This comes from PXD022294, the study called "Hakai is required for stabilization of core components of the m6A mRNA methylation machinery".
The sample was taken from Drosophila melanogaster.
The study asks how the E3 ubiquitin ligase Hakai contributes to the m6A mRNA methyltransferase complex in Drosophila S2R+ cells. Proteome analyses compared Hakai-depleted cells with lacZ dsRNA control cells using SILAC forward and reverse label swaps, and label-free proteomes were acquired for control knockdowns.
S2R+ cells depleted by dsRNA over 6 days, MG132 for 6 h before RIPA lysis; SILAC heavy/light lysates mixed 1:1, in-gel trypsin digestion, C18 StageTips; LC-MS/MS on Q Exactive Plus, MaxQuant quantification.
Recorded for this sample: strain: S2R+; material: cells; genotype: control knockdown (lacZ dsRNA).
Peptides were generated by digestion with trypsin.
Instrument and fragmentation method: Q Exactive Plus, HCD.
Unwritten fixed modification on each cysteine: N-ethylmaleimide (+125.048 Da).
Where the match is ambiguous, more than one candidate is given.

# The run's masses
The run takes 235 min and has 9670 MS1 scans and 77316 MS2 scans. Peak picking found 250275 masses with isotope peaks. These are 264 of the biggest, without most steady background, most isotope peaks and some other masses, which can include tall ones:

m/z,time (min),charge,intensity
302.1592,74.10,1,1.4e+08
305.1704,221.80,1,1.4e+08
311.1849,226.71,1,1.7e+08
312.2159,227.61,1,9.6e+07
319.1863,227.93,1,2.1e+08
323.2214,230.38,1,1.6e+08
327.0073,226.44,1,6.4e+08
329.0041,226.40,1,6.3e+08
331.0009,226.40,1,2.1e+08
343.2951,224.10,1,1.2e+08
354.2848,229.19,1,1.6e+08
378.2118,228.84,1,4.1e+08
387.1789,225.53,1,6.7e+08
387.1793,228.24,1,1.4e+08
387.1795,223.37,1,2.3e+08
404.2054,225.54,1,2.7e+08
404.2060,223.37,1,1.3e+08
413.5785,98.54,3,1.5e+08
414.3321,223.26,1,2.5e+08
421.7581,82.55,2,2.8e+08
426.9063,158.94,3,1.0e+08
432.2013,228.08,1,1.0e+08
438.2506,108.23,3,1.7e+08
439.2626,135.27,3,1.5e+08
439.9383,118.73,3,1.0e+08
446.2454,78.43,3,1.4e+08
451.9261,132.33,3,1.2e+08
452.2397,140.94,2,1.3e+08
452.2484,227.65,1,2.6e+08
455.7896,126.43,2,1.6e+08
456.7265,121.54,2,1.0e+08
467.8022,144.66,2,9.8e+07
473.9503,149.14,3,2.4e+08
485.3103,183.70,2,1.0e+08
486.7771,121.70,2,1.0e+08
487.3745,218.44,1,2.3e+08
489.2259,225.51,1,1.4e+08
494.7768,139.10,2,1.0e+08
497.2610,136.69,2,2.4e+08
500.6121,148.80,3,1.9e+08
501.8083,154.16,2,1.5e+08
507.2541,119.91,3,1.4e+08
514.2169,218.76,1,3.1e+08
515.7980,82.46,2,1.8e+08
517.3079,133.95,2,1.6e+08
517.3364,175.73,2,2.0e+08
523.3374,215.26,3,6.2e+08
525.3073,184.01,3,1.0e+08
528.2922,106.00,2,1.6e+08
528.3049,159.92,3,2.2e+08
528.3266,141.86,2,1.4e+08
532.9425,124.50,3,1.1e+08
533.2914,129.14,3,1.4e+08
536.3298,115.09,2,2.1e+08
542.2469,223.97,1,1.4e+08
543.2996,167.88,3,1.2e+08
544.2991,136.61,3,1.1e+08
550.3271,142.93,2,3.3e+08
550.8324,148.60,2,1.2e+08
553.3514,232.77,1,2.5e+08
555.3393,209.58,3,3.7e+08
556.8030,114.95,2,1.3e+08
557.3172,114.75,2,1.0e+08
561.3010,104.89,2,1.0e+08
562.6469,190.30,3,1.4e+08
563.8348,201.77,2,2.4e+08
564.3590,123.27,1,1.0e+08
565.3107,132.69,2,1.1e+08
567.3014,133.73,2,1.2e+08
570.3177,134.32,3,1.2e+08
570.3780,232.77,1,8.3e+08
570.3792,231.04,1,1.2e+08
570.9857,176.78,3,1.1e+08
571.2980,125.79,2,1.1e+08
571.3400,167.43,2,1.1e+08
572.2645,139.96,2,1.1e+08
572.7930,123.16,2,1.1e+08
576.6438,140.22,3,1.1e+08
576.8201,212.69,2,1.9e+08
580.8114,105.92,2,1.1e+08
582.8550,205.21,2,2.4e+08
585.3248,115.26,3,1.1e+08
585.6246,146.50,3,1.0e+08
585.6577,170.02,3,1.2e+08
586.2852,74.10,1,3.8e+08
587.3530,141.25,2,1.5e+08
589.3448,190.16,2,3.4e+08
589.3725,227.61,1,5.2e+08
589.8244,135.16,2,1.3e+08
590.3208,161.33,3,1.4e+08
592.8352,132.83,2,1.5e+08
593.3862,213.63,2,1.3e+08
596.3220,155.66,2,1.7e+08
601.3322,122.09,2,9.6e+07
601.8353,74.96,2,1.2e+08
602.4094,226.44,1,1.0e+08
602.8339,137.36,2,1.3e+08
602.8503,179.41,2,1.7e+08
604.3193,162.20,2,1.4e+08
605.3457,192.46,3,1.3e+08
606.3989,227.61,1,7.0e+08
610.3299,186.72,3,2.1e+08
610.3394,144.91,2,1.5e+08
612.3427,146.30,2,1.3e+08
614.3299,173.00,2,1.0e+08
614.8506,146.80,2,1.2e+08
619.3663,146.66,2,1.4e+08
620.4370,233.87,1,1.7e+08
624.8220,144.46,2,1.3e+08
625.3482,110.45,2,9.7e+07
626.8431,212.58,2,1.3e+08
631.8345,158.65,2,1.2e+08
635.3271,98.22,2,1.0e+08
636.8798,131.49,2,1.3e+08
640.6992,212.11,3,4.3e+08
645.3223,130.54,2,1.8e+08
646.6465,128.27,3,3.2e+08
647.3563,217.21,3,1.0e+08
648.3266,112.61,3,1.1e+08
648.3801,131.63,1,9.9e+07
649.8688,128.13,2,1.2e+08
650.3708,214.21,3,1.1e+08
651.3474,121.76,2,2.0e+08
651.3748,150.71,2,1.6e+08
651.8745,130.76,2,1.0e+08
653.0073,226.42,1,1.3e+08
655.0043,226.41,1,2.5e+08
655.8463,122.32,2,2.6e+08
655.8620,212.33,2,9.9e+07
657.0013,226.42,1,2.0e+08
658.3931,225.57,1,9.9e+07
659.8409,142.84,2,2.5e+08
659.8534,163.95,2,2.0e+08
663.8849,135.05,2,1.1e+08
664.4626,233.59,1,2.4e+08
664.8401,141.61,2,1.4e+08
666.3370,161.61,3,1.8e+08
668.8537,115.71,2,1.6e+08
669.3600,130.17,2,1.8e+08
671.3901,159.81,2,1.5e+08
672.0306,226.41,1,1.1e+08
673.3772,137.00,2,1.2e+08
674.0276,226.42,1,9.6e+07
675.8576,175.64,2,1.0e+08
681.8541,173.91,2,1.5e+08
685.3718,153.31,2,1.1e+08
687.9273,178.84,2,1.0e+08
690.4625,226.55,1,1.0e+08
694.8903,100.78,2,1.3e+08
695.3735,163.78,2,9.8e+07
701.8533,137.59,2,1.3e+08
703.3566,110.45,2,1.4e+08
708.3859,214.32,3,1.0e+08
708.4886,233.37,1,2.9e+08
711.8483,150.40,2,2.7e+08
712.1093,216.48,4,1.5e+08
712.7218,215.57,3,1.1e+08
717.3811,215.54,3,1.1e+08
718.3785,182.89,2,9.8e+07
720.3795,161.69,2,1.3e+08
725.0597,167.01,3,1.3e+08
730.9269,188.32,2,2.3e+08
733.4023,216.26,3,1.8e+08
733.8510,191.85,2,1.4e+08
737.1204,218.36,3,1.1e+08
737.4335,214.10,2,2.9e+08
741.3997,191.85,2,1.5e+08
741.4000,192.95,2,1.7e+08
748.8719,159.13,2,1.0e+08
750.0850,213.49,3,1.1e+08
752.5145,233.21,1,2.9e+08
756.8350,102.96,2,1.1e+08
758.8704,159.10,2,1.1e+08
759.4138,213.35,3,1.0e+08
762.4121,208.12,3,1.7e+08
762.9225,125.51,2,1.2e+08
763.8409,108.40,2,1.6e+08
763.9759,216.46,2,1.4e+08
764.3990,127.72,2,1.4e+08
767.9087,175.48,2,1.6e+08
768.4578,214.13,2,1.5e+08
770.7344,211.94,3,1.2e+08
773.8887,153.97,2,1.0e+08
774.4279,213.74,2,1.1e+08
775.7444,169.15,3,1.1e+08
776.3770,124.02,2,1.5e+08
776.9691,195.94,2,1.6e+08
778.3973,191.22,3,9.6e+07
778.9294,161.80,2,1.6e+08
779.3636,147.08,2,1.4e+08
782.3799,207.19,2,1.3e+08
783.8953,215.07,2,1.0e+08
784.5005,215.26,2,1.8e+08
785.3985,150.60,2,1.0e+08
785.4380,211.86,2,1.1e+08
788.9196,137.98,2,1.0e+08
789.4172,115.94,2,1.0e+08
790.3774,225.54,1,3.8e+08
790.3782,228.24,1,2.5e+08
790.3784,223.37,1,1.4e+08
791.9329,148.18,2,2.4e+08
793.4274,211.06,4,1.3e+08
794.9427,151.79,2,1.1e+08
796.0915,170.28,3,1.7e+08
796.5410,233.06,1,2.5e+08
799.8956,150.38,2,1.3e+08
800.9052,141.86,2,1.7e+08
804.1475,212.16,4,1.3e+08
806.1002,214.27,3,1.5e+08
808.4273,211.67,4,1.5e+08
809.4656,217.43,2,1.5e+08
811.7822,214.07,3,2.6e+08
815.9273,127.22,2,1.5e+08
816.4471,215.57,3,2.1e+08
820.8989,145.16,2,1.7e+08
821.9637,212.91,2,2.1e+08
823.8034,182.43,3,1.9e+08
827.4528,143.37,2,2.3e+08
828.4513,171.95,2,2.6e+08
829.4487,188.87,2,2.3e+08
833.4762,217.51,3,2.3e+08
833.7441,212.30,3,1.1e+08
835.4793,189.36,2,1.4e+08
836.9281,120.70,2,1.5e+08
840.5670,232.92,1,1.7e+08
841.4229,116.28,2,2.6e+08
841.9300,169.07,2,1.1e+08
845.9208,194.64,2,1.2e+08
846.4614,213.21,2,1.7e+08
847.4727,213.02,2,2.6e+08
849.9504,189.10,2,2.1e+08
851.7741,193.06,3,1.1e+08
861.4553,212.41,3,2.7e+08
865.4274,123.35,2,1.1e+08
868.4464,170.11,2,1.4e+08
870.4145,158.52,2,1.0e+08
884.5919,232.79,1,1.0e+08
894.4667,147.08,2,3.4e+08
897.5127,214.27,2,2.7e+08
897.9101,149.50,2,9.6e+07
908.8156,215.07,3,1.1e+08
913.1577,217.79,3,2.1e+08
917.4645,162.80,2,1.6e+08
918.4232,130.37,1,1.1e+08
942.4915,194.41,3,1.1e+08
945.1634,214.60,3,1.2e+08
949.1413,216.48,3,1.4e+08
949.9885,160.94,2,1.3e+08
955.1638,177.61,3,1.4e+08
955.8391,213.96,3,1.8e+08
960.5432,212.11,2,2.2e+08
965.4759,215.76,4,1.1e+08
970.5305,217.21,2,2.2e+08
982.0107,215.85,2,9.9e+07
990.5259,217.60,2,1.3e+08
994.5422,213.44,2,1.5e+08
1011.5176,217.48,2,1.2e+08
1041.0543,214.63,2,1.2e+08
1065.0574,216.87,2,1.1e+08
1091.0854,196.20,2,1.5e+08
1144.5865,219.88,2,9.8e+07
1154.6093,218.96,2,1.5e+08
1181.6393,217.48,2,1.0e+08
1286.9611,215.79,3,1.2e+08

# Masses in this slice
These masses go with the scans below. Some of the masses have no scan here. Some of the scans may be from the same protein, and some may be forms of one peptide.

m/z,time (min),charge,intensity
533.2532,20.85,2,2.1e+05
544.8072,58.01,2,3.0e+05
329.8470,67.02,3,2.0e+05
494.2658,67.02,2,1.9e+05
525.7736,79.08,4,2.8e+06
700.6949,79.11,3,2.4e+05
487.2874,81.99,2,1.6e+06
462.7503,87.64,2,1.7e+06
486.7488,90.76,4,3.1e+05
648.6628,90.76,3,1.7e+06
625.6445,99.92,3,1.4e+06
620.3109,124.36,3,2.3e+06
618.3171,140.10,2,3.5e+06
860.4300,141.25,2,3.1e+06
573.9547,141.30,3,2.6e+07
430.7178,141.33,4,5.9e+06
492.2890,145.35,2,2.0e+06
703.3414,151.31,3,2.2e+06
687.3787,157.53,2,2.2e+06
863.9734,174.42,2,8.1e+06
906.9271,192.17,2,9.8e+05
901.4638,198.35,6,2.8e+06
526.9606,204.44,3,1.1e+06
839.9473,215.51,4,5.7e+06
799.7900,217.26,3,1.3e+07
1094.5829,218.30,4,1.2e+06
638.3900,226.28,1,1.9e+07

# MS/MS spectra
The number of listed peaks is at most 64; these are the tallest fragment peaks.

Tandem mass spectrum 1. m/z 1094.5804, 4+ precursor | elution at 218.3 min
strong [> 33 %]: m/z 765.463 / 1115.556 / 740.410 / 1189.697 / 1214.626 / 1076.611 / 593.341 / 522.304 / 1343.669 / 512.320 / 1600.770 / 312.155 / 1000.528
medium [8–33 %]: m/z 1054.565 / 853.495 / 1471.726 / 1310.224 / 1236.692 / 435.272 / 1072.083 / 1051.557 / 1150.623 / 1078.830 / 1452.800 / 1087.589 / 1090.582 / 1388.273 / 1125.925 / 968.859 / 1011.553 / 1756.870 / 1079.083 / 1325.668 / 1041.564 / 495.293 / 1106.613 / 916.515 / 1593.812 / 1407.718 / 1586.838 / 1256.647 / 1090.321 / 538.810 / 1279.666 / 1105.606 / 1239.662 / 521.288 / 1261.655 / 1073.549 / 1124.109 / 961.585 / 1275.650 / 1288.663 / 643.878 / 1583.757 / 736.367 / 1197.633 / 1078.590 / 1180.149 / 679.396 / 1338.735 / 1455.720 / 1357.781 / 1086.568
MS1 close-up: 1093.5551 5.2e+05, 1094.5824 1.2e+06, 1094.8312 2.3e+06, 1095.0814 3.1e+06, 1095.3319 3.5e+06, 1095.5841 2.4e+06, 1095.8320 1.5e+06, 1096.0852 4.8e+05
Peak annotations: none
Sequence: unidentified

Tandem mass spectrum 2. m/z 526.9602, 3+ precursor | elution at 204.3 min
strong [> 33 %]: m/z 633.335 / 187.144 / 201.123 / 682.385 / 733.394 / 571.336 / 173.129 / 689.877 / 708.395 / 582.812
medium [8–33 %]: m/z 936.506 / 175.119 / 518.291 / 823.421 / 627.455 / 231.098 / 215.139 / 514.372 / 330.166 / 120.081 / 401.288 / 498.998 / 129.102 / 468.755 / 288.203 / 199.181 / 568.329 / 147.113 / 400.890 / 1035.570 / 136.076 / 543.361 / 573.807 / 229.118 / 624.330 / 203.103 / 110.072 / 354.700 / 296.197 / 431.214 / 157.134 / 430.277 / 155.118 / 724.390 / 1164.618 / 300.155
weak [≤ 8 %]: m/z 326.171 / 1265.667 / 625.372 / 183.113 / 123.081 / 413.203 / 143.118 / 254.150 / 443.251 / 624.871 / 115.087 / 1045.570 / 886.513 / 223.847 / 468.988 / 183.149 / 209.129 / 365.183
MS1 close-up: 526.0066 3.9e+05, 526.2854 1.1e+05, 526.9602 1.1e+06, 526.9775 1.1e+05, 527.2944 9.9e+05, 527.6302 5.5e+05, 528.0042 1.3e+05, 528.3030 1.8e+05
Peak annotations:
mz,ion
633.335,y10^2
187.144,IT-CO internal
201.123,b2
733.394,y12^2
571.336,y4
173.129,a2
689.877,y11^2
708.395,y5
582.812,y9^2
936.506,y7
175.119,y1
518.291,y8^2
823.421,y6
231.098,TE internal
215.139,IT internal
330.166,TEV internal
468.755,y7^2
288.203,y2
1035.570,y8
573.807,y9-H2O^2
229.118,EV internal
624.330,y10-H2O^2
203.103,TE-CO internal
110.072,immonium H
354.700,y5^2
296.197,b3-H2O
431.214,SITE internal
724.390,y12-H2O^2
1164.618,y9
1265.667,y10
183.113,b2-H2O
443.251,ITEV internal
Sequence: LSITEVLDHPWIR (confidence 0.99)
Source protein: Peripheral plasma membrane protein CASK (CASK, Q24210)

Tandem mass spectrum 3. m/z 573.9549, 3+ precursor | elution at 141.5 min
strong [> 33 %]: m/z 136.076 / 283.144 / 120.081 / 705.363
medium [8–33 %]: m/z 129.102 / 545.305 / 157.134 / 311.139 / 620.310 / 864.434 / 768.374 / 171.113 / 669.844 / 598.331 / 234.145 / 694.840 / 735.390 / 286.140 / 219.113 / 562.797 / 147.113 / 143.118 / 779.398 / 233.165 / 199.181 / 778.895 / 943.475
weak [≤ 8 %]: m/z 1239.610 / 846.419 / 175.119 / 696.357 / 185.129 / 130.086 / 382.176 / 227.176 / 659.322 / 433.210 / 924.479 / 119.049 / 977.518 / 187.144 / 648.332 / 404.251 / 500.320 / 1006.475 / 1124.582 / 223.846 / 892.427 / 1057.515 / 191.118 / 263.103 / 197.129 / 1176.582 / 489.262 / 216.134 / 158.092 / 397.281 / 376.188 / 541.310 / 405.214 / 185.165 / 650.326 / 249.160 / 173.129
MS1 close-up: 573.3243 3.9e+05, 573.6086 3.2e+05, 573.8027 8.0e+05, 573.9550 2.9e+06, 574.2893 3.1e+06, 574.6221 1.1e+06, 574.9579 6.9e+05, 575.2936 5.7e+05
Peak annotations:
mz,ion
136.076,immonium Y
283.144,a2
120.081,immonium F
705.363,y13^2
129.102,y1-H2O
311.139,b2
620.310,y11^2
864.434,y8
171.113,AV internal
669.844,y12^2
598.331,y6
234.145,y2
735.390,y7
286.140,AVD internal
219.113,FA internal
562.797,y10^2
147.113,y1
143.118,AV-CO internal
779.398,y14^2 iso1
778.895,y14^2
1239.610,y11
846.419,y8-H2O
696.357,y13-H2O^2
130.086,y1-NH3
382.176,b3
433.210,FAVD internal
977.518,y9
404.251,y4
1124.582,y10
191.118,FA-CO internal
263.103,DF internal
489.262,y9^2
216.134,y2-H2O
376.188,DFI internal
541.310,y5
Sequence: YFAVDFIEHGHGLSK (confidence 0.99)
Source protein: Nuclear pore membrane glycoprotein 210 (Gp210, A1Z6H7)

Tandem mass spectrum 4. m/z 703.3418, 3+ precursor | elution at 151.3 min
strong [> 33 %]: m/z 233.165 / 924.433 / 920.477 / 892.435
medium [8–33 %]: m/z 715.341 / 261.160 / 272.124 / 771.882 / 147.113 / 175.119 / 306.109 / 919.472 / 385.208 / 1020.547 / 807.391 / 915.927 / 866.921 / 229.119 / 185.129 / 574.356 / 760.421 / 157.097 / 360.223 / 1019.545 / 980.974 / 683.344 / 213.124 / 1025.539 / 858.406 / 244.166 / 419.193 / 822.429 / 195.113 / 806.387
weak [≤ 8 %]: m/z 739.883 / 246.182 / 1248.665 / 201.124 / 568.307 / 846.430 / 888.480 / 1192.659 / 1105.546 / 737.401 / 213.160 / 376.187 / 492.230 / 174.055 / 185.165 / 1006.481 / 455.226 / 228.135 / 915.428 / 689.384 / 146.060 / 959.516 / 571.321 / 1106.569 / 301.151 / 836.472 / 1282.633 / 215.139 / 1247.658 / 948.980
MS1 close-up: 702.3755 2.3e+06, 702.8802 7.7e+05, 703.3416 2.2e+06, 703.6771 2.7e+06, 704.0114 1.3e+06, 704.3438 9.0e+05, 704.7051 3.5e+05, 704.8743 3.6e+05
Peak annotations: none
Sequence: no peptide assigned
A peptide near this m/z would explain some peaks: GVDLVLNSLSEEK (2+, m/z 701.87): y1 147.113, b2 157.097, b3 272.124, b4 385.208, y4 492.230, y7 806.387, y8 919.472

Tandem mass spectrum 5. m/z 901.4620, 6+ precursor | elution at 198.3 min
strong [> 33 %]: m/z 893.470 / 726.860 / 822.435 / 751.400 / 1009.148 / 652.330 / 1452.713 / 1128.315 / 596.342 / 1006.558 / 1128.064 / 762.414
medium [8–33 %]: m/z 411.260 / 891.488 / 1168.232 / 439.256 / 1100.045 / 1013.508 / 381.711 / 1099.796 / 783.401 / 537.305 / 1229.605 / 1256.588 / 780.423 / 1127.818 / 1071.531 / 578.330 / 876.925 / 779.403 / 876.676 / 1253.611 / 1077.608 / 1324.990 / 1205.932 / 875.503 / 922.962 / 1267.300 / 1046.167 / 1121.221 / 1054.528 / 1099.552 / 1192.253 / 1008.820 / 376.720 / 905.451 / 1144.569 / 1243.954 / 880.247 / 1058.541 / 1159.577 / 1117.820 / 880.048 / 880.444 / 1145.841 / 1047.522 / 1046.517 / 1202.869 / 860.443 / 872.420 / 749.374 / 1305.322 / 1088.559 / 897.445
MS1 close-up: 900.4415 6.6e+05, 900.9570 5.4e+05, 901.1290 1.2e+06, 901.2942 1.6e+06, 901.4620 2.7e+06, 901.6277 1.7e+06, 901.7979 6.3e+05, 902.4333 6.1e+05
Peak annotations: none
Sequence: no reliable match

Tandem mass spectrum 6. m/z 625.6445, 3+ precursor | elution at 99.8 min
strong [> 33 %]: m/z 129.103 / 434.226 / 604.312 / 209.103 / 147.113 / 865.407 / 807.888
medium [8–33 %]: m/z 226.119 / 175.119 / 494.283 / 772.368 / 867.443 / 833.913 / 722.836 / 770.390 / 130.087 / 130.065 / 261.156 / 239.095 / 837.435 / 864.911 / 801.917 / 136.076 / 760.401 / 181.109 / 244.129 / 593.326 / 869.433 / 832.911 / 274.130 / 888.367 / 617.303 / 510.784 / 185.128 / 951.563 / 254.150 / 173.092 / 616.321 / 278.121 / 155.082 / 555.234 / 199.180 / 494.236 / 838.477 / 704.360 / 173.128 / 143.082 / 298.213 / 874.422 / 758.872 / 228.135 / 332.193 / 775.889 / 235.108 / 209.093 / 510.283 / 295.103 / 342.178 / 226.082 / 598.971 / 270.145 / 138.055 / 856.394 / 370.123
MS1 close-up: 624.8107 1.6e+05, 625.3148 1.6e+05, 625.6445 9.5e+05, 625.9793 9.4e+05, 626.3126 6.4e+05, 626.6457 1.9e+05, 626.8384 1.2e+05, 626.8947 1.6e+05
Peak annotations:
mz,ion
129.103,y1-H2O
604.312,prec-CH4SO^3
209.103,b2
147.113,y1
865.407,b16^2 iso1
807.888,b15^2
494.283,y9^2
772.368,b14^2
833.913,y15^2
722.836,b13^2
130.087,y1-NH3
261.156,y2
837.435,y16-CH4SO^2
864.911,b16^2
801.917,y15-CH4SO^2
760.401,y14^2
181.109,a2
244.129,y2-NH3
869.433,y16^2
888.367,b8
278.121,b5^2
555.234,b5
332.193,y3
856.394,b16-NH3^2
Sequence: HAM[Oxidation]QAFADSLRAEVANK (confidence 0.99)
Source protein: Dehydrogenase/reductase SDR family protein 7-like (CG7601, Q9Y140)

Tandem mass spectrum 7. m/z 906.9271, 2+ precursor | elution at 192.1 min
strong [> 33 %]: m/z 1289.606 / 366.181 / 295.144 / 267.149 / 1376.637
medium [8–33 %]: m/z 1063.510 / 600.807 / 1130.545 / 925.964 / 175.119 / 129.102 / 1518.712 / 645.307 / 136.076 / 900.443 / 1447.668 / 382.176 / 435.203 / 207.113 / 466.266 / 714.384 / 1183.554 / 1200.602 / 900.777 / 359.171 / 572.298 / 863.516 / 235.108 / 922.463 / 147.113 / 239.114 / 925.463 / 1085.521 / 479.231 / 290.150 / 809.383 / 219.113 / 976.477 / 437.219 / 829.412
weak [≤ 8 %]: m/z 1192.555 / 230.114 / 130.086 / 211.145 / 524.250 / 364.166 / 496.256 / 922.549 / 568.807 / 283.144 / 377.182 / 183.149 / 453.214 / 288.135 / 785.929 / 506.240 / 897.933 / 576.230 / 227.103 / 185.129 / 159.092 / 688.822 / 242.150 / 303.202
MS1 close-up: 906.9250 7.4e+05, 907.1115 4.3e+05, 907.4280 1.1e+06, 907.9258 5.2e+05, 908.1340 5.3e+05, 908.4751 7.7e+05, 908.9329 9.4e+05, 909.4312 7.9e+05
Peak annotations:
mz,ion
1289.606,y11
366.181,b3
295.144,b2
267.149,a2
1376.637,y12
1063.510,y9
129.102,y1-H2O
1518.712,y14
645.307,y11^2
136.076,immonium Y
1447.668,y13
207.113,SF-CO internal
466.266,y4
714.384,y6
235.108,SF internal
147.113,y1
290.150,FAA internal
219.113,FA internal
976.477,y8
437.219,b4
829.412,y7
1192.555,y10
230.114,AAS internal
130.086,y1-NH3
524.250,b5
496.256,a5
377.182,FAAS internal
506.240,b5-H2O
576.230,PESFD internal
227.103,PE internal
688.822,y12^2
303.202,y3
Sequence: FFAASPESFDTFYGVK (confidence 0.99)
Source protein: Cap-specific mRNA (nucleoside-2'-O-)-methyltransferase 1 (Cmtr1, Q9W4N2)

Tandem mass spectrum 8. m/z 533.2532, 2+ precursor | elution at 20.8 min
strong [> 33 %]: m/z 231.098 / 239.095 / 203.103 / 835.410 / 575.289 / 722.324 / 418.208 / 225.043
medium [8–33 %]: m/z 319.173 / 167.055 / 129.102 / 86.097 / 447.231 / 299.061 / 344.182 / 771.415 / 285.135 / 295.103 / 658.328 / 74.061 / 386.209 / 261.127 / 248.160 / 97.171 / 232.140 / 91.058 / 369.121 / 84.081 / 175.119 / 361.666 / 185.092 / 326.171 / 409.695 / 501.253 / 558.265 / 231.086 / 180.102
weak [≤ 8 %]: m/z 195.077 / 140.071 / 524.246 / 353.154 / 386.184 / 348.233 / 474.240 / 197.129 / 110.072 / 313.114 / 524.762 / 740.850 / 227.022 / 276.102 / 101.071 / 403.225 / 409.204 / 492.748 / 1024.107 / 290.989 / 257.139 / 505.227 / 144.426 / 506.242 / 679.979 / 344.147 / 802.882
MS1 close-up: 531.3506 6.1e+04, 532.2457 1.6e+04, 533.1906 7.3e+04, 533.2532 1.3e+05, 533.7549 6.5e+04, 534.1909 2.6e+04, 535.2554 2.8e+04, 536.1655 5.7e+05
Peak annotations:
mz,ion
231.098,b2
203.103,a2
835.410,y7
575.289,y5
722.324,y6
418.208,y7^2
319.173,y3
86.097,immonium L/I
447.231,y4
344.182,b3
771.415,y7-CH4SO
658.328,y6-CH4SO
74.061,a1
386.209,y7-CH4SO^2
261.127,LM[Oxidation] internal
232.140,y2
175.119,y1
361.666,y6^2
326.171,b3-H2O
409.695,y7-NH3^2
501.253,prec-CH4SO^2
558.265,y5-NH3
524.246,prec-H2O^2
353.154,y6-NH3^2
276.102,M[Oxidation]Q internal
101.071,immonium Q
409.204,y7-H2O^2
Sequence: TELM[Oxidation]QQSGR (confidence 0.99)
Source protein: Nuclear pore membrane glycoprotein 210 (Gp210, A1Z6H7)

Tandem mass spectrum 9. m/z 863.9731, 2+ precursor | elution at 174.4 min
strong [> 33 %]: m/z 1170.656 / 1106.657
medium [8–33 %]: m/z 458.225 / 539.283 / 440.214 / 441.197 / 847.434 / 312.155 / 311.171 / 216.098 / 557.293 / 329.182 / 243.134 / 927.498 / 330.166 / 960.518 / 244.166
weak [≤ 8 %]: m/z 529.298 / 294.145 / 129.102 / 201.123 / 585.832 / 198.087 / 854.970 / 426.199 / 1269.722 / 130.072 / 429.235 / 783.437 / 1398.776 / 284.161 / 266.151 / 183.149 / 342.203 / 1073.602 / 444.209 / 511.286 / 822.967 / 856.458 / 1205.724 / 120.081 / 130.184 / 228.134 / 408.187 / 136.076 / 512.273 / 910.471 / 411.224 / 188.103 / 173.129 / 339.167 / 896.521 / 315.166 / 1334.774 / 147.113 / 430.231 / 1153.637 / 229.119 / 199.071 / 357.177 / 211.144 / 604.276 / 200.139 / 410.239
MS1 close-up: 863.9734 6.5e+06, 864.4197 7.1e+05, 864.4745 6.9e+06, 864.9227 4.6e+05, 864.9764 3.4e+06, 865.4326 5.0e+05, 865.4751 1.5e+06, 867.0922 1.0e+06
Peak annotations:
mz,ion
1170.656,y11
1106.657,y11-CH4SO
458.225,b4
539.283,b5-H2O
440.214,b4-H2O
441.197,b4-NH3
847.434,y8
312.155,b3-NH3
311.171,b3-H2O
216.098,b2
557.293,b5
329.182,b3
243.134,IE internal
330.166,SIE internal
960.518,y9
244.166,y2
529.298,a5
129.102,y1-H2O
201.123,SI internal
585.832,y11^2
198.087,b2-H2O
854.970,prec-H2O^2
1269.722,y12
429.235,SIEV internal
783.437,y8-CH4SO
1398.776,y13
183.149,PI-CO internal
342.203,IEV internal
1073.602,y10
1205.724,y12-CH4SO
188.103,a2
173.129,SI-CO internal
896.521,y9-CH4SO
1334.774,y13-CH4SO
147.113,y1
430.231,a4
1153.637,y11-NH3
229.119,EV internal
199.071,b2-NH3
211.144,PI internal
Sequence: QSIEVPIIGNTM[Oxidation]LAPK (confidence 0.99)
Source protein: Nuclear pore membrane glycoprotein 210 (Gp210, A1Z6H7)

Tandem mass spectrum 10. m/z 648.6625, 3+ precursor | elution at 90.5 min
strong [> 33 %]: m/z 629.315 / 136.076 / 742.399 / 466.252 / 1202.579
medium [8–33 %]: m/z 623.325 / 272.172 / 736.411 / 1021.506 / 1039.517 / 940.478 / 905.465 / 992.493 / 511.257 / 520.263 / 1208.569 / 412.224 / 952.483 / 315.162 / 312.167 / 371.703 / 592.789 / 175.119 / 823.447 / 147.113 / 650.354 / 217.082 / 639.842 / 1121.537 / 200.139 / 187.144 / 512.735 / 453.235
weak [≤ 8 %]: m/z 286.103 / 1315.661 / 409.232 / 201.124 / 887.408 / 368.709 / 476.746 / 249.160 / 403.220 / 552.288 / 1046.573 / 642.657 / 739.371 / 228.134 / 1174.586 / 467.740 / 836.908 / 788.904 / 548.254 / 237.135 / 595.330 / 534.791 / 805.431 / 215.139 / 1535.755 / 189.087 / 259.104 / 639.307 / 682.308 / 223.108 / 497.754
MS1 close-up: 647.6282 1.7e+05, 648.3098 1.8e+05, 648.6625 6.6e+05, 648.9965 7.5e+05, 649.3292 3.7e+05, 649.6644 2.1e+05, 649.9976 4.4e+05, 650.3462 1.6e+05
Peak annotations:
mz,ion
629.315,y5
136.076,immonium Y
742.399,y6
466.252,y4
1202.579,b11
623.325,b6
272.172,y2
736.411,b7
1021.506,b10-H2O
1039.517,b10
905.465,y7
992.493,y8
511.257,b10-H2O^2
520.263,b10^2
1208.569,y10
412.224,b8^2
952.483,b9
315.162,y5^2
312.167,b6^2
371.703,y6^2
592.789,b11-H2O^2
175.119,y1
823.447,b8
217.082,SE internal
1121.537,y9
453.235,y7^2
1315.661,b12
409.232,y3
201.124,LS internal
368.709,b7^2
476.746,b9^2
403.220,b8-H2O^2
552.288,b5
642.657,prec-H2O^3
1174.586,a11
467.740,b9-H2O^2
836.908,b15^2
237.135,b2-NH3
595.330,a6
805.431,b8-H2O
1535.755,b14
189.087,SE-CO internal
Sequence: RPPSNALSESYIYGHPR (confidence 0.99)
Source protein: Nuclear pore membrane glycoprotein 210 (Gp210, A1Z6H7)

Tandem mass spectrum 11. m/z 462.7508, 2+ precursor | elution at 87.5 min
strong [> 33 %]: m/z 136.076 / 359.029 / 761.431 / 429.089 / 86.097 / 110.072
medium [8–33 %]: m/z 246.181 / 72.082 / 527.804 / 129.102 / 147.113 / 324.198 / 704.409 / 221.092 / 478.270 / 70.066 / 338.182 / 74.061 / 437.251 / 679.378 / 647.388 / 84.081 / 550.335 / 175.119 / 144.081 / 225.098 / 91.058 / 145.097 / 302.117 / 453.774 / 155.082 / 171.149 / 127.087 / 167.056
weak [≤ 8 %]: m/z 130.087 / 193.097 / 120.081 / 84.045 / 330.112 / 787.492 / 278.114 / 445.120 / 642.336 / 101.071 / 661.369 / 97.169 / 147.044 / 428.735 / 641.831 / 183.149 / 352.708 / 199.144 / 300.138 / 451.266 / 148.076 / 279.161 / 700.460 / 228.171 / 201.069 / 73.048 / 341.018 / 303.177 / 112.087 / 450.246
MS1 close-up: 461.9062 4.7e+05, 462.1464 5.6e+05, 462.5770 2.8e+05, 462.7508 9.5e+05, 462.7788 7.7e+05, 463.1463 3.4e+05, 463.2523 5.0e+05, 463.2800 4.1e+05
Peak annotations:
mz,ion
136.076,immonium Y
761.431,y7
86.097,immonium L/I
72.082,immonium V
324.198,y5^2
704.409,y6
221.092,b2
70.066,immonium P
338.182,y2
437.251,y3
647.388,y5
550.335,y4
175.119,y1
155.082,GP internal
127.087,GP-CO internal
193.097,a2
278.114,b3
352.708,y6^2
112.087,immonium R-NH3
Sequence: YGGPLVYR (confidence 0.99)
Source protein: Nuclear pore membrane glycoprotein 210 (Gp210, A1Z6H7)
Probable second peptide in the scan: HSILLDVK (2+, m/z 462.78): y1 147.113, b2 225.098, y2 246.181, b4 451.266, b6 679.378, y6 700.460, y7 787.492

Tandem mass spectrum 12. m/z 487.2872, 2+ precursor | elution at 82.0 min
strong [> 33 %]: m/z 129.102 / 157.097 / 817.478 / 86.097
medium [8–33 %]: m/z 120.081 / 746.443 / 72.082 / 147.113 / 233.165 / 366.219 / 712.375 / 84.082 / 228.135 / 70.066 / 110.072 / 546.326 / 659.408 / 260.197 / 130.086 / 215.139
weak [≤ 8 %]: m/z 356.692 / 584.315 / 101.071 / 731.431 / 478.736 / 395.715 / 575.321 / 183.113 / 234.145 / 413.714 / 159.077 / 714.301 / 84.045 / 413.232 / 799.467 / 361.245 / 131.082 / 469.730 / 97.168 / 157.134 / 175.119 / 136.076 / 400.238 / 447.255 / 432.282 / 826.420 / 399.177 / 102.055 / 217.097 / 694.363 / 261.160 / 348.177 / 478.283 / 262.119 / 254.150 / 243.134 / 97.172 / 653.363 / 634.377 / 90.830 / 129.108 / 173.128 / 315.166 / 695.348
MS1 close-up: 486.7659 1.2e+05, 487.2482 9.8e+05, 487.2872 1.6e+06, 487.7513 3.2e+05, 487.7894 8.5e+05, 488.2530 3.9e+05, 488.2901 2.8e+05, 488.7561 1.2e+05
Peak annotations:
mz,ion
129.102,a2
157.097,b2
817.478,y8
86.097,immonium L/I
746.443,y7
72.082,immonium V
147.113,y1
84.082,immonium K-NH3
228.135,b3
546.326,y5
659.408,y6
260.197,y2
130.086,y1-NH3
215.139,TI internal
159.077,AS internal
799.467,y8-H2O
361.245,y3
131.082,AS-CO internal
400.238,y8-H2O^2
432.282,y4
478.283,prec-H2O^2
315.166,b4
Sequence: GVASLNATIK (confidence 0.99)
Source protein: Cap-specific mRNA (nucleoside-2'-O-)-methyltransferase 1 (Cmtr1, Q9W4N2)

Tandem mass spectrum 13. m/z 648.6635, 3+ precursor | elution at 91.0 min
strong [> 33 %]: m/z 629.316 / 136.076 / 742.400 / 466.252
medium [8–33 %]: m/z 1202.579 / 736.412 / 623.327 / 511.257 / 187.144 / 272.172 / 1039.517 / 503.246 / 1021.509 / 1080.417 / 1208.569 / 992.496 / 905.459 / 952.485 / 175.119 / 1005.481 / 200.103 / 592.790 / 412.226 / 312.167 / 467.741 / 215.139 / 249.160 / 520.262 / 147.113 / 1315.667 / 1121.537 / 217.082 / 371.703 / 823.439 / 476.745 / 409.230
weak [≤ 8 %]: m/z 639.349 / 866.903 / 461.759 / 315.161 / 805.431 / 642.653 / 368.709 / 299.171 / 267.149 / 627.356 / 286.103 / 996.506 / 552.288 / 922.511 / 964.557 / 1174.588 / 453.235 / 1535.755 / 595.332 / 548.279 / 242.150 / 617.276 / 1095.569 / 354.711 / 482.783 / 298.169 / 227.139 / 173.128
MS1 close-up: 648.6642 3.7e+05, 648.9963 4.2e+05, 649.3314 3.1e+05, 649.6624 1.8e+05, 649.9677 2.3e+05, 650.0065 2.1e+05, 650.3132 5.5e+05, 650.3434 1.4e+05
Same precursor as scan 10 and at about the same time. The peaks in common include scan 10's y5^2, y6, y6^2, y7, y7^2, y8, y9 and y10.
Peak annotations:
mz,ion
629.316,y5
136.076,immonium Y
742.400,y6
466.252,y4
1202.579,b11
736.412,b7
623.327,b6
511.257,b10-H2O^2
272.172,y2
1039.517,b10
1021.509,b10-H2O
1208.569,y10
992.496,y8
905.459,y7
952.485,b9
175.119,y1
592.790,b11-H2O^2
412.226,b8^2
312.167,b6^2
467.741,b9-H2O^2
520.262,b10^2
1315.667,b12
1121.537,y9
217.082,SE internal
371.703,y6^2
823.439,b8
476.745,b9^2
409.230,y3
315.161,y5^2
805.431,b8-H2O
642.653,prec-H2O^3
368.709,b7^2
299.171,NAL internal
552.288,b5
1174.588,a11
453.235,y7^2
1535.755,b14
595.332,a6
Sequence: RPPSNALSESYIYGHPR (confidence 0.99)
Source protein: Nuclear pore membrane glycoprotein 210 (Gp210, A1Z6H7)

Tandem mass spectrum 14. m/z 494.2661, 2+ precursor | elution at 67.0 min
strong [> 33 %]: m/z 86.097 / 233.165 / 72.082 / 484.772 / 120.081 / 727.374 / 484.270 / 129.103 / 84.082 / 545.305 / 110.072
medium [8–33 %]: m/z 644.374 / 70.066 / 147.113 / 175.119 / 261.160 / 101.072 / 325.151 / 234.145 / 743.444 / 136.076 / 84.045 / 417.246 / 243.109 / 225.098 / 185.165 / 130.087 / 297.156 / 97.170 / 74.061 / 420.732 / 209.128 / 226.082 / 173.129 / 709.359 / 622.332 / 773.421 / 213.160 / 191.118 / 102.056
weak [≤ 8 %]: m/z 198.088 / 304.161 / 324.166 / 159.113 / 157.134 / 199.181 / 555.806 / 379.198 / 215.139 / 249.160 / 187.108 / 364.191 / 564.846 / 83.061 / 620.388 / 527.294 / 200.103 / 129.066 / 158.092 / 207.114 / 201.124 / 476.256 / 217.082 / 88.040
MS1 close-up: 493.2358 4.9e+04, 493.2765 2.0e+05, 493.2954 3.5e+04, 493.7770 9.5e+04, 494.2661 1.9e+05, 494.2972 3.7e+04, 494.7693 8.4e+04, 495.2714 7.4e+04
Peak annotations:
mz,ion
86.097,immonium L/I
233.165,a2
120.081,immonium F
727.374,y7
84.082,immonium K-NH3
110.072,immonium H
261.160,b2
243.109,y2
225.098,y2-H2O
420.732,y8^2
709.359,y7-H2O
364.191,y7^2
207.114,y4^2
88.040,y1-H2O
Sequence: FIADKLGHS (confidence 0.95)
Source protein: Cap-specific mRNA (nucleoside-2'-O-)-methyltransferase 1 (Cmtr1, Q9W4N2)
Probable second peptide in the scan: QNVVQLER (2+, m/z 493.28): y1 175.119, y2 304.161, y3 417.246, y4 545.305, y5 644.374, y6 743.444

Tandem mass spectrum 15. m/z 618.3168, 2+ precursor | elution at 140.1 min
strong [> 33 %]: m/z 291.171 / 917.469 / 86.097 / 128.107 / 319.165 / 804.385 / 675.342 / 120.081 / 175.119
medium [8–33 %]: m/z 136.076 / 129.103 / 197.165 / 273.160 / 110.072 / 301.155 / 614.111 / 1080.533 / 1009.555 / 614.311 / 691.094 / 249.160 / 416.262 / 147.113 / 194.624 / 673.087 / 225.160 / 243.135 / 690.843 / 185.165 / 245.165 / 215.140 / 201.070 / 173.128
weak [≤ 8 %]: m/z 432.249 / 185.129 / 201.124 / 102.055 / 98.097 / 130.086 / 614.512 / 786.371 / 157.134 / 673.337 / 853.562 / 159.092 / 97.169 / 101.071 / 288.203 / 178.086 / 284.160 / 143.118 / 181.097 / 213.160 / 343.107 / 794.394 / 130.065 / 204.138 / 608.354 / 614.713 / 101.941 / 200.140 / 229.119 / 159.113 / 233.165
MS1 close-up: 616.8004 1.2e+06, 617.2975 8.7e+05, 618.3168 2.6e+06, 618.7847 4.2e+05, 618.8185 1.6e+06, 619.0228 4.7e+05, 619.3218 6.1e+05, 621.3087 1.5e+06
Peak annotations: none
Sequence: none found

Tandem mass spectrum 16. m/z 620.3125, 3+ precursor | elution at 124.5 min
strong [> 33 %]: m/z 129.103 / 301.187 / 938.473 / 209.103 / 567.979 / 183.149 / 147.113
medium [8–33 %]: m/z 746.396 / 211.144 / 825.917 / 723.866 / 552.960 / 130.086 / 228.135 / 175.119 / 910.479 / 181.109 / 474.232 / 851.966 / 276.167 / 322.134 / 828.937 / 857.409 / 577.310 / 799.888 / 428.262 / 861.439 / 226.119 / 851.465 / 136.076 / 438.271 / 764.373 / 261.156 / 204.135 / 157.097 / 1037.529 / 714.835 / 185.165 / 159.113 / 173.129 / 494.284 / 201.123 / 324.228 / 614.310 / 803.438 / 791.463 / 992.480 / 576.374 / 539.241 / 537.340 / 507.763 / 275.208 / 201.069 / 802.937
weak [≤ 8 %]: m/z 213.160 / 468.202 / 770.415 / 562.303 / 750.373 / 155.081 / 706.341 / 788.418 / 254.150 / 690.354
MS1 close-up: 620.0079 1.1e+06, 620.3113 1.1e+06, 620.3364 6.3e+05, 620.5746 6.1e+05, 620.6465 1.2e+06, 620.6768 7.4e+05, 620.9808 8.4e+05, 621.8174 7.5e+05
Against scan 6, this peptide measures about 16.00 Da lighter. The peaks in common include that scan's b2, y1, y2 and y9^2. Shifted by that mass, divided by the ion's charge: that scan's b5 to 539.241, b13^2 to 714.835, b14^2 to 764.373, b15^2 to 799.888, y15^2 to 825.917.
Peak annotations:
mz,ion
129.103,y1-H2O
209.103,b2
147.113,y1
825.917,y15^2
130.086,y1-NH3
181.109,a2
322.134,b3-H2O
799.888,b15^2
428.262,SLRA internal
861.439,y16^2
764.373,b14^2
261.156,y2
714.835,b13^2
494.284,y9^2
614.310,prec-H2O^3
539.241,b5
468.202,b4
770.415,y7-NH3
Sequence: HAMQAFADSLRAEVANK (confidence 0.99)
Source protein: Dehydrogenase/reductase SDR family protein 7-like (CG7601, Q9Y140)

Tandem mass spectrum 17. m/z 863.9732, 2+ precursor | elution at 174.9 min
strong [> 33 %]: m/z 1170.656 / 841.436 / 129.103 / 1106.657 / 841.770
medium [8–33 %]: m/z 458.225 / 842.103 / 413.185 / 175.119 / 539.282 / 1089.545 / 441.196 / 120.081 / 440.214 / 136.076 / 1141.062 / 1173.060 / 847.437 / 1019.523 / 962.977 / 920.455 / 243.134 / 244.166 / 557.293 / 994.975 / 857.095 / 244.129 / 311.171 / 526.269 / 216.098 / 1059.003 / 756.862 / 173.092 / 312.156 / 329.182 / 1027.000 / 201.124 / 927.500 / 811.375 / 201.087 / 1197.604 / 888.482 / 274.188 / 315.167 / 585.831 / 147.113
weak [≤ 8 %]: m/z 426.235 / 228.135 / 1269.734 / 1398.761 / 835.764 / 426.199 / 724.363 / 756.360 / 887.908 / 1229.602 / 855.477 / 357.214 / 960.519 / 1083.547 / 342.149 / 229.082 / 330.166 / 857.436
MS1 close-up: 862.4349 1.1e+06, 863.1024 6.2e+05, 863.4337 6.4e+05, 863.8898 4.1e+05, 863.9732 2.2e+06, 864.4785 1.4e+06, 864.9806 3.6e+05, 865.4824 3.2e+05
The same precursor as scan 9 and at about the same time. Recurring here: scan 9's y1, y2, y8, y9, y11, y11^2, y12 and y13.
Peak annotations:
mz,ion
1170.656,y11
129.103,y1-H2O
1106.657,y11-CH4SO
458.225,b4
539.282,b5-H2O
441.196,b4-NH3
440.214,b4-H2O
847.437,y8
244.166,y2
557.293,b5
311.171,b3-H2O
216.098,b2
312.156,b3-NH3
329.182,b3
585.831,y11^2
147.113,y1
1269.734,y12
1398.761,y13
960.519,y9
330.166,SIE internal
Sequence: QSIEVPIIGNTM[Oxidation]LAPK (confidence 0.99)
Source protein: Nuclear pore membrane glycoprotein 210 (Gp210, A1Z6H7)

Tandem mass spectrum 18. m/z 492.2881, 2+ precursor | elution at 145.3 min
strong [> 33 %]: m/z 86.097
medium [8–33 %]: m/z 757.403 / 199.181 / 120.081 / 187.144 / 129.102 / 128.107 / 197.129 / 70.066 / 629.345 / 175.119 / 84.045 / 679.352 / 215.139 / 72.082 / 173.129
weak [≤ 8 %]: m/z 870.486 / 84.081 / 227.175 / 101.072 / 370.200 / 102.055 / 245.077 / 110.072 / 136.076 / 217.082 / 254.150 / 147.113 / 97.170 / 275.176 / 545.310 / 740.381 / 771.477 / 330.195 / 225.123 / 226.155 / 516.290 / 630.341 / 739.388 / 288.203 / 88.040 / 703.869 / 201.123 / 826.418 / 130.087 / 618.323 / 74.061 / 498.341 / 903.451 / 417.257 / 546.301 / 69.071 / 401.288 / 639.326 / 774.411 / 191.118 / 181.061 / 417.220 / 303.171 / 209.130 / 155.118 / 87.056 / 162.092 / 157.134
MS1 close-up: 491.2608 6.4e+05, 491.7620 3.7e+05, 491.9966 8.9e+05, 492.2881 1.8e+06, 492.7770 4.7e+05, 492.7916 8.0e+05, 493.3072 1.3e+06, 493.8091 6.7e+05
Peak annotations:
mz,ion
86.097,immonium L/I
757.403,y5
199.181,a2
629.345,y4
175.119,y1
84.045,immonium Q-NH3
679.352,b5-NH3
870.486,y6
227.175,b2
101.072,immonium Q
740.381,y5-NH3
288.203,y2
401.288,y3
Sequence: ILQCILR (confidence 0.98)
Source protein: Dehydrogenase/reductase SDR family protein 7-like (CG7601, Q9Y140)

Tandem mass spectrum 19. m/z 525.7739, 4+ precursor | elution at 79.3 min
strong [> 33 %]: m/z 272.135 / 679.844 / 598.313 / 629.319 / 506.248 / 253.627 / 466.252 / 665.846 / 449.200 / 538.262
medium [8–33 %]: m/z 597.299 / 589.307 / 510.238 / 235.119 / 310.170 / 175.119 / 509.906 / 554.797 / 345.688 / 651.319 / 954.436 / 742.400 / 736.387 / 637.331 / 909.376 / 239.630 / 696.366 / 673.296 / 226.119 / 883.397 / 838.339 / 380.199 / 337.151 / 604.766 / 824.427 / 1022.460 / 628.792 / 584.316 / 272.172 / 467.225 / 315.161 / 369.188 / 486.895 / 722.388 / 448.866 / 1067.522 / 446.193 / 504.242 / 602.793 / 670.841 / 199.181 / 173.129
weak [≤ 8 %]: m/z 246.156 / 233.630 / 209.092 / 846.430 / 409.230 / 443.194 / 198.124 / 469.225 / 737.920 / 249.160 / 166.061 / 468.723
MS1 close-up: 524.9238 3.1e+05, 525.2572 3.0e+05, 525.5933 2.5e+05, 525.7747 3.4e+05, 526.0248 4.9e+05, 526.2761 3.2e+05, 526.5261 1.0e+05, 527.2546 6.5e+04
Compared with scan 13, the neutral mass is about 156.10 Da heavier. The peaks in common include that scan's y1, y2, y3, y4, y5, y5^2 and y6. Moved by the same mass, divided by the ion's charge: that scan's b9^2 to 554.797 (b10^2 here), b10^2 to 598.313 (b11^2 here).
Peak annotations:
mz,ion
679.844,b12^2
598.313,b11^2
629.319,y5
466.252,y4
589.307,b11-H2O^2
175.119,y1
554.797,b10^2
742.400,y6
736.387,b13^2
272.172,y2
467.225,PPSNA internal
315.161,y5^2
670.841,b12-H2O^2
233.630,y4^2
846.430,b15^2
409.230,y3
Sequence: RRPPSNALSESYIYGHPR (confidence 0.90)
Source protein: Nuclear pore membrane glycoprotein 210 (Gp210, A1Z6H7)

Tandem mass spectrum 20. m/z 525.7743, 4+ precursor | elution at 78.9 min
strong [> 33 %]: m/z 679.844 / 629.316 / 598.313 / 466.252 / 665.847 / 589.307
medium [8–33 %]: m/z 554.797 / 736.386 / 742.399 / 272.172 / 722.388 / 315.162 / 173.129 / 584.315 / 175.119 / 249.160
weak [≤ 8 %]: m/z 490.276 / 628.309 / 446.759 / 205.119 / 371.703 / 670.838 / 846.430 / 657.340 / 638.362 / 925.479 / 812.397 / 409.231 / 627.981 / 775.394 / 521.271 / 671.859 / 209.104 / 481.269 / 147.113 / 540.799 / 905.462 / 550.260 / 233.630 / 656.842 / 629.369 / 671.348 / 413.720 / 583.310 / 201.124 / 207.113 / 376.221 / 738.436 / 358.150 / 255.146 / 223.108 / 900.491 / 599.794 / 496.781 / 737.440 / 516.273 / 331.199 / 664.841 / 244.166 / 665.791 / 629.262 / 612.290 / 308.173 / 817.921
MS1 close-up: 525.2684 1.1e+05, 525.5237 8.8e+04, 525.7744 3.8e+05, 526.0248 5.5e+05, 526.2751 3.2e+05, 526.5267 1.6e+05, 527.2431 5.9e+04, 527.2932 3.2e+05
Same precursor as scan 19 and at about the same time. Recurring here: scan 19's y1, y2, y3, y4, y4^2, y5, y5^2 and y6.
Peak annotations:
mz,ion
679.844,b12^2
629.316,y5
598.313,b11^2
466.252,y4
589.307,b11-H2O^2
554.797,b10^2
736.386,b13^2
742.399,y6
272.172,y2
315.162,y5^2
173.129,LS-CO internal
175.119,y1
490.276,b9^2
446.759,b8^2
205.119,y3^2
371.703,y6^2
670.838,b12-H2O^2
846.430,b15^2
409.231,y3
521.271,prec-H2O^4
481.269,b9-H2O^2
905.462,y7
233.630,y4^2
201.124,LS internal
358.150,YGH internal
255.146,y2-NH3
612.290,y5-NH3
817.921,b14^2
Sequence: RRPPSNALSESYIYGHPR (confidence 0.99)
Source protein: Nuclear pore membrane glycoprotein 210 (Gp210, A1Z6H7)

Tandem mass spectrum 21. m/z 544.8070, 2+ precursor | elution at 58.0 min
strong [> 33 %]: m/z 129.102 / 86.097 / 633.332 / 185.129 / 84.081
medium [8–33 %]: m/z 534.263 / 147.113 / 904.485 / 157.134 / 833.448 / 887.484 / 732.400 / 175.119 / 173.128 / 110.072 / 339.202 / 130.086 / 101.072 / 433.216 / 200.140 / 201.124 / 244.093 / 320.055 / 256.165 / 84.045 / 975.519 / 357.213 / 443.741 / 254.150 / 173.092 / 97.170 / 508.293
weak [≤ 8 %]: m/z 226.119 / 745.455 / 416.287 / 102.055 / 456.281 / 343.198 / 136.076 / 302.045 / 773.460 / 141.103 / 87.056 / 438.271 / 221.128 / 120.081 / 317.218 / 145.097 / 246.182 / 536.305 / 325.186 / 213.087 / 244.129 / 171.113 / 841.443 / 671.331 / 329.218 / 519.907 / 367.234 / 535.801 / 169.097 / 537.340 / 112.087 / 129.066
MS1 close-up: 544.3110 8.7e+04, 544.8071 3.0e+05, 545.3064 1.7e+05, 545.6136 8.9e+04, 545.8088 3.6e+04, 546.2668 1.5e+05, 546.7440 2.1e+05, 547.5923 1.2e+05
Peak annotations:
mz,ion
86.097,immonium L/I
633.332,y6
185.129,b2
534.263,y5
904.485,y9
157.134,a2
833.448,y8
732.400,y7
175.119,y1
173.128,TV-CO internal
339.202,b4-H2O
433.216,y4
201.124,TV internal
256.165,b3
975.519,y10
357.213,b4
443.741,y9-H2O^2
173.092,AT internal
226.119,AAT-H2O internal
456.281,b5
343.198,AATV internal
87.056,immonium N
438.271,b5-H2O
145.097,AT-CO internal
536.305,prec-H2O^2 iso1
244.129,AAT internal
329.218,a4
535.801,prec-H2O^2
537.340,b6-H2O
112.087,immonium R-NH3
Sequence: IAATVVTSNGR (confidence 0.99)
Source protein: Peripheral plasma membrane protein CASK (CASK, Q24210)

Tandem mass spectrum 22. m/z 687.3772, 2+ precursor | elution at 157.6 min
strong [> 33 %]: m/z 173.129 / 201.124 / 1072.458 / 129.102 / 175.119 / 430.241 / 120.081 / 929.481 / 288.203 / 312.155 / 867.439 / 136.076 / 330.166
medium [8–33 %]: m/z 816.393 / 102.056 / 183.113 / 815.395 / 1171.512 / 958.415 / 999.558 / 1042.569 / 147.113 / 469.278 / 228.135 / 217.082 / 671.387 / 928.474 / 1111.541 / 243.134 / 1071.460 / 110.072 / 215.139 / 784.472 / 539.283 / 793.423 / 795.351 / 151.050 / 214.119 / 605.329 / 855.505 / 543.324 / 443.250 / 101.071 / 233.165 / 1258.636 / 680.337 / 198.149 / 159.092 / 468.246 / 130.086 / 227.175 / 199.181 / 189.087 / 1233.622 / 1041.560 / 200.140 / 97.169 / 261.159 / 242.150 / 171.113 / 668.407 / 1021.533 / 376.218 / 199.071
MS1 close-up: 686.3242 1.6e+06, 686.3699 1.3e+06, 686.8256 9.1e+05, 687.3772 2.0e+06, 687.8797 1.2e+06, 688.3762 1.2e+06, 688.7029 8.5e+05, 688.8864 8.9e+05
Peak annotations:
mz,ion
175.119,y1
430.241,y4
120.081,immonium F
999.558,y10
228.135,b3
671.387,y6
784.472,y7
855.505,y8
543.324,y5
101.071,immonium Q
200.140,a3
171.113,b2
Sequence: LGGFGSAIQLPGTR (confidence 0.99)
Source protein: Peripheral plasma membrane protein CASK (CASK, Q24210)

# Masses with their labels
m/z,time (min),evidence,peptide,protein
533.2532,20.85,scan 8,TELM[Oxidation]QQSGR,Gp210
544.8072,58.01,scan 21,IAATVVTSNGR,CASK
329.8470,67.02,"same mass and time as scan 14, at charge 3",FIADKLGHS,Cmtr1
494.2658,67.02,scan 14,FIADKLGHS,Cmtr1
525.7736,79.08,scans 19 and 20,RRPPSNALSESYIYGHPR,Gp210
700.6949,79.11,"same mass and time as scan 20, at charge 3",RRPPSNALSESYIYGHPR,Gp210
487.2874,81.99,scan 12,GVASLNATIK,Cmtr1
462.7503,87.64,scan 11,YGGPLVYR,Gp210
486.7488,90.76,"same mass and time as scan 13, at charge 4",RPPSNALSESYIYGHPR,Gp210
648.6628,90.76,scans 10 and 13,RPPSNALSESYIYGHPR,Gp210
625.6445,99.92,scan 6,HAM[Oxidation]QAFADSLRAEVANK,CG7601
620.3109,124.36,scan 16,HAMQAFADSLRAEVANK,CG7601
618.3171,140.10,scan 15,unknown,-
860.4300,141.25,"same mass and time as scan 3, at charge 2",YFAVDFIEHGHGLSK,Gp210
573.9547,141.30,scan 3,YFAVDFIEHGHGLSK,Gp210
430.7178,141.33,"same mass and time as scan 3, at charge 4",YFAVDFIEHGHGLSK,Gp210
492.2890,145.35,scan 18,ILQCILR,CG7601
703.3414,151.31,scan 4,unknown,-
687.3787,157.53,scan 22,LGGFGSAIQLPGTR,CASK
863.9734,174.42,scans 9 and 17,QSIEVPIIGNTM[Oxidation]LAPK,Gp210
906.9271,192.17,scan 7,FFAASPESFDTFYGVK,Cmtr1
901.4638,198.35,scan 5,unknown,-
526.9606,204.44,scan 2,LSITEVLDHPWIR,CASK
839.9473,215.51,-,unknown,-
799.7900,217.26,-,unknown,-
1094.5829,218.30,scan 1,unknown,-
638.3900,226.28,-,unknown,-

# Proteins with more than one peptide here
- Scans 2, 21 and 22: 3 peptides of Peripheral plasma membrane protein CASK (CASK, Q24210). These scans cover residues 160-173, 267-279 and 389-399 of its 898 residues.
- Scans 3, 8, 9, 10, 11, 13, 17, 19 and 20: 6 peptides of Nuclear pore membrane glycoprotein 210 (Gp210, A1Z6H7). These scans cover residues 1702-1716, 1742-1757, 1763-1770, 1816-1824 and 1845-1862 of its 1876 residues.
- Scans 6, 16 and 18: 2 peptides of Dehydrogenase/reductase SDR family protein 7-like (CG7601, Q9Y140). These scans cover residues 211-227 and 275-281 of its 326 residues.
- Scans 7, 12 and 14: 3 peptides of Cap-specific mRNA (nucleoside-2'-O-)-methyltransferase 1 (Cmtr1, Q9W4N2). These scans cover residues 251-266, 518-527 and 780-788 of its 788 residues.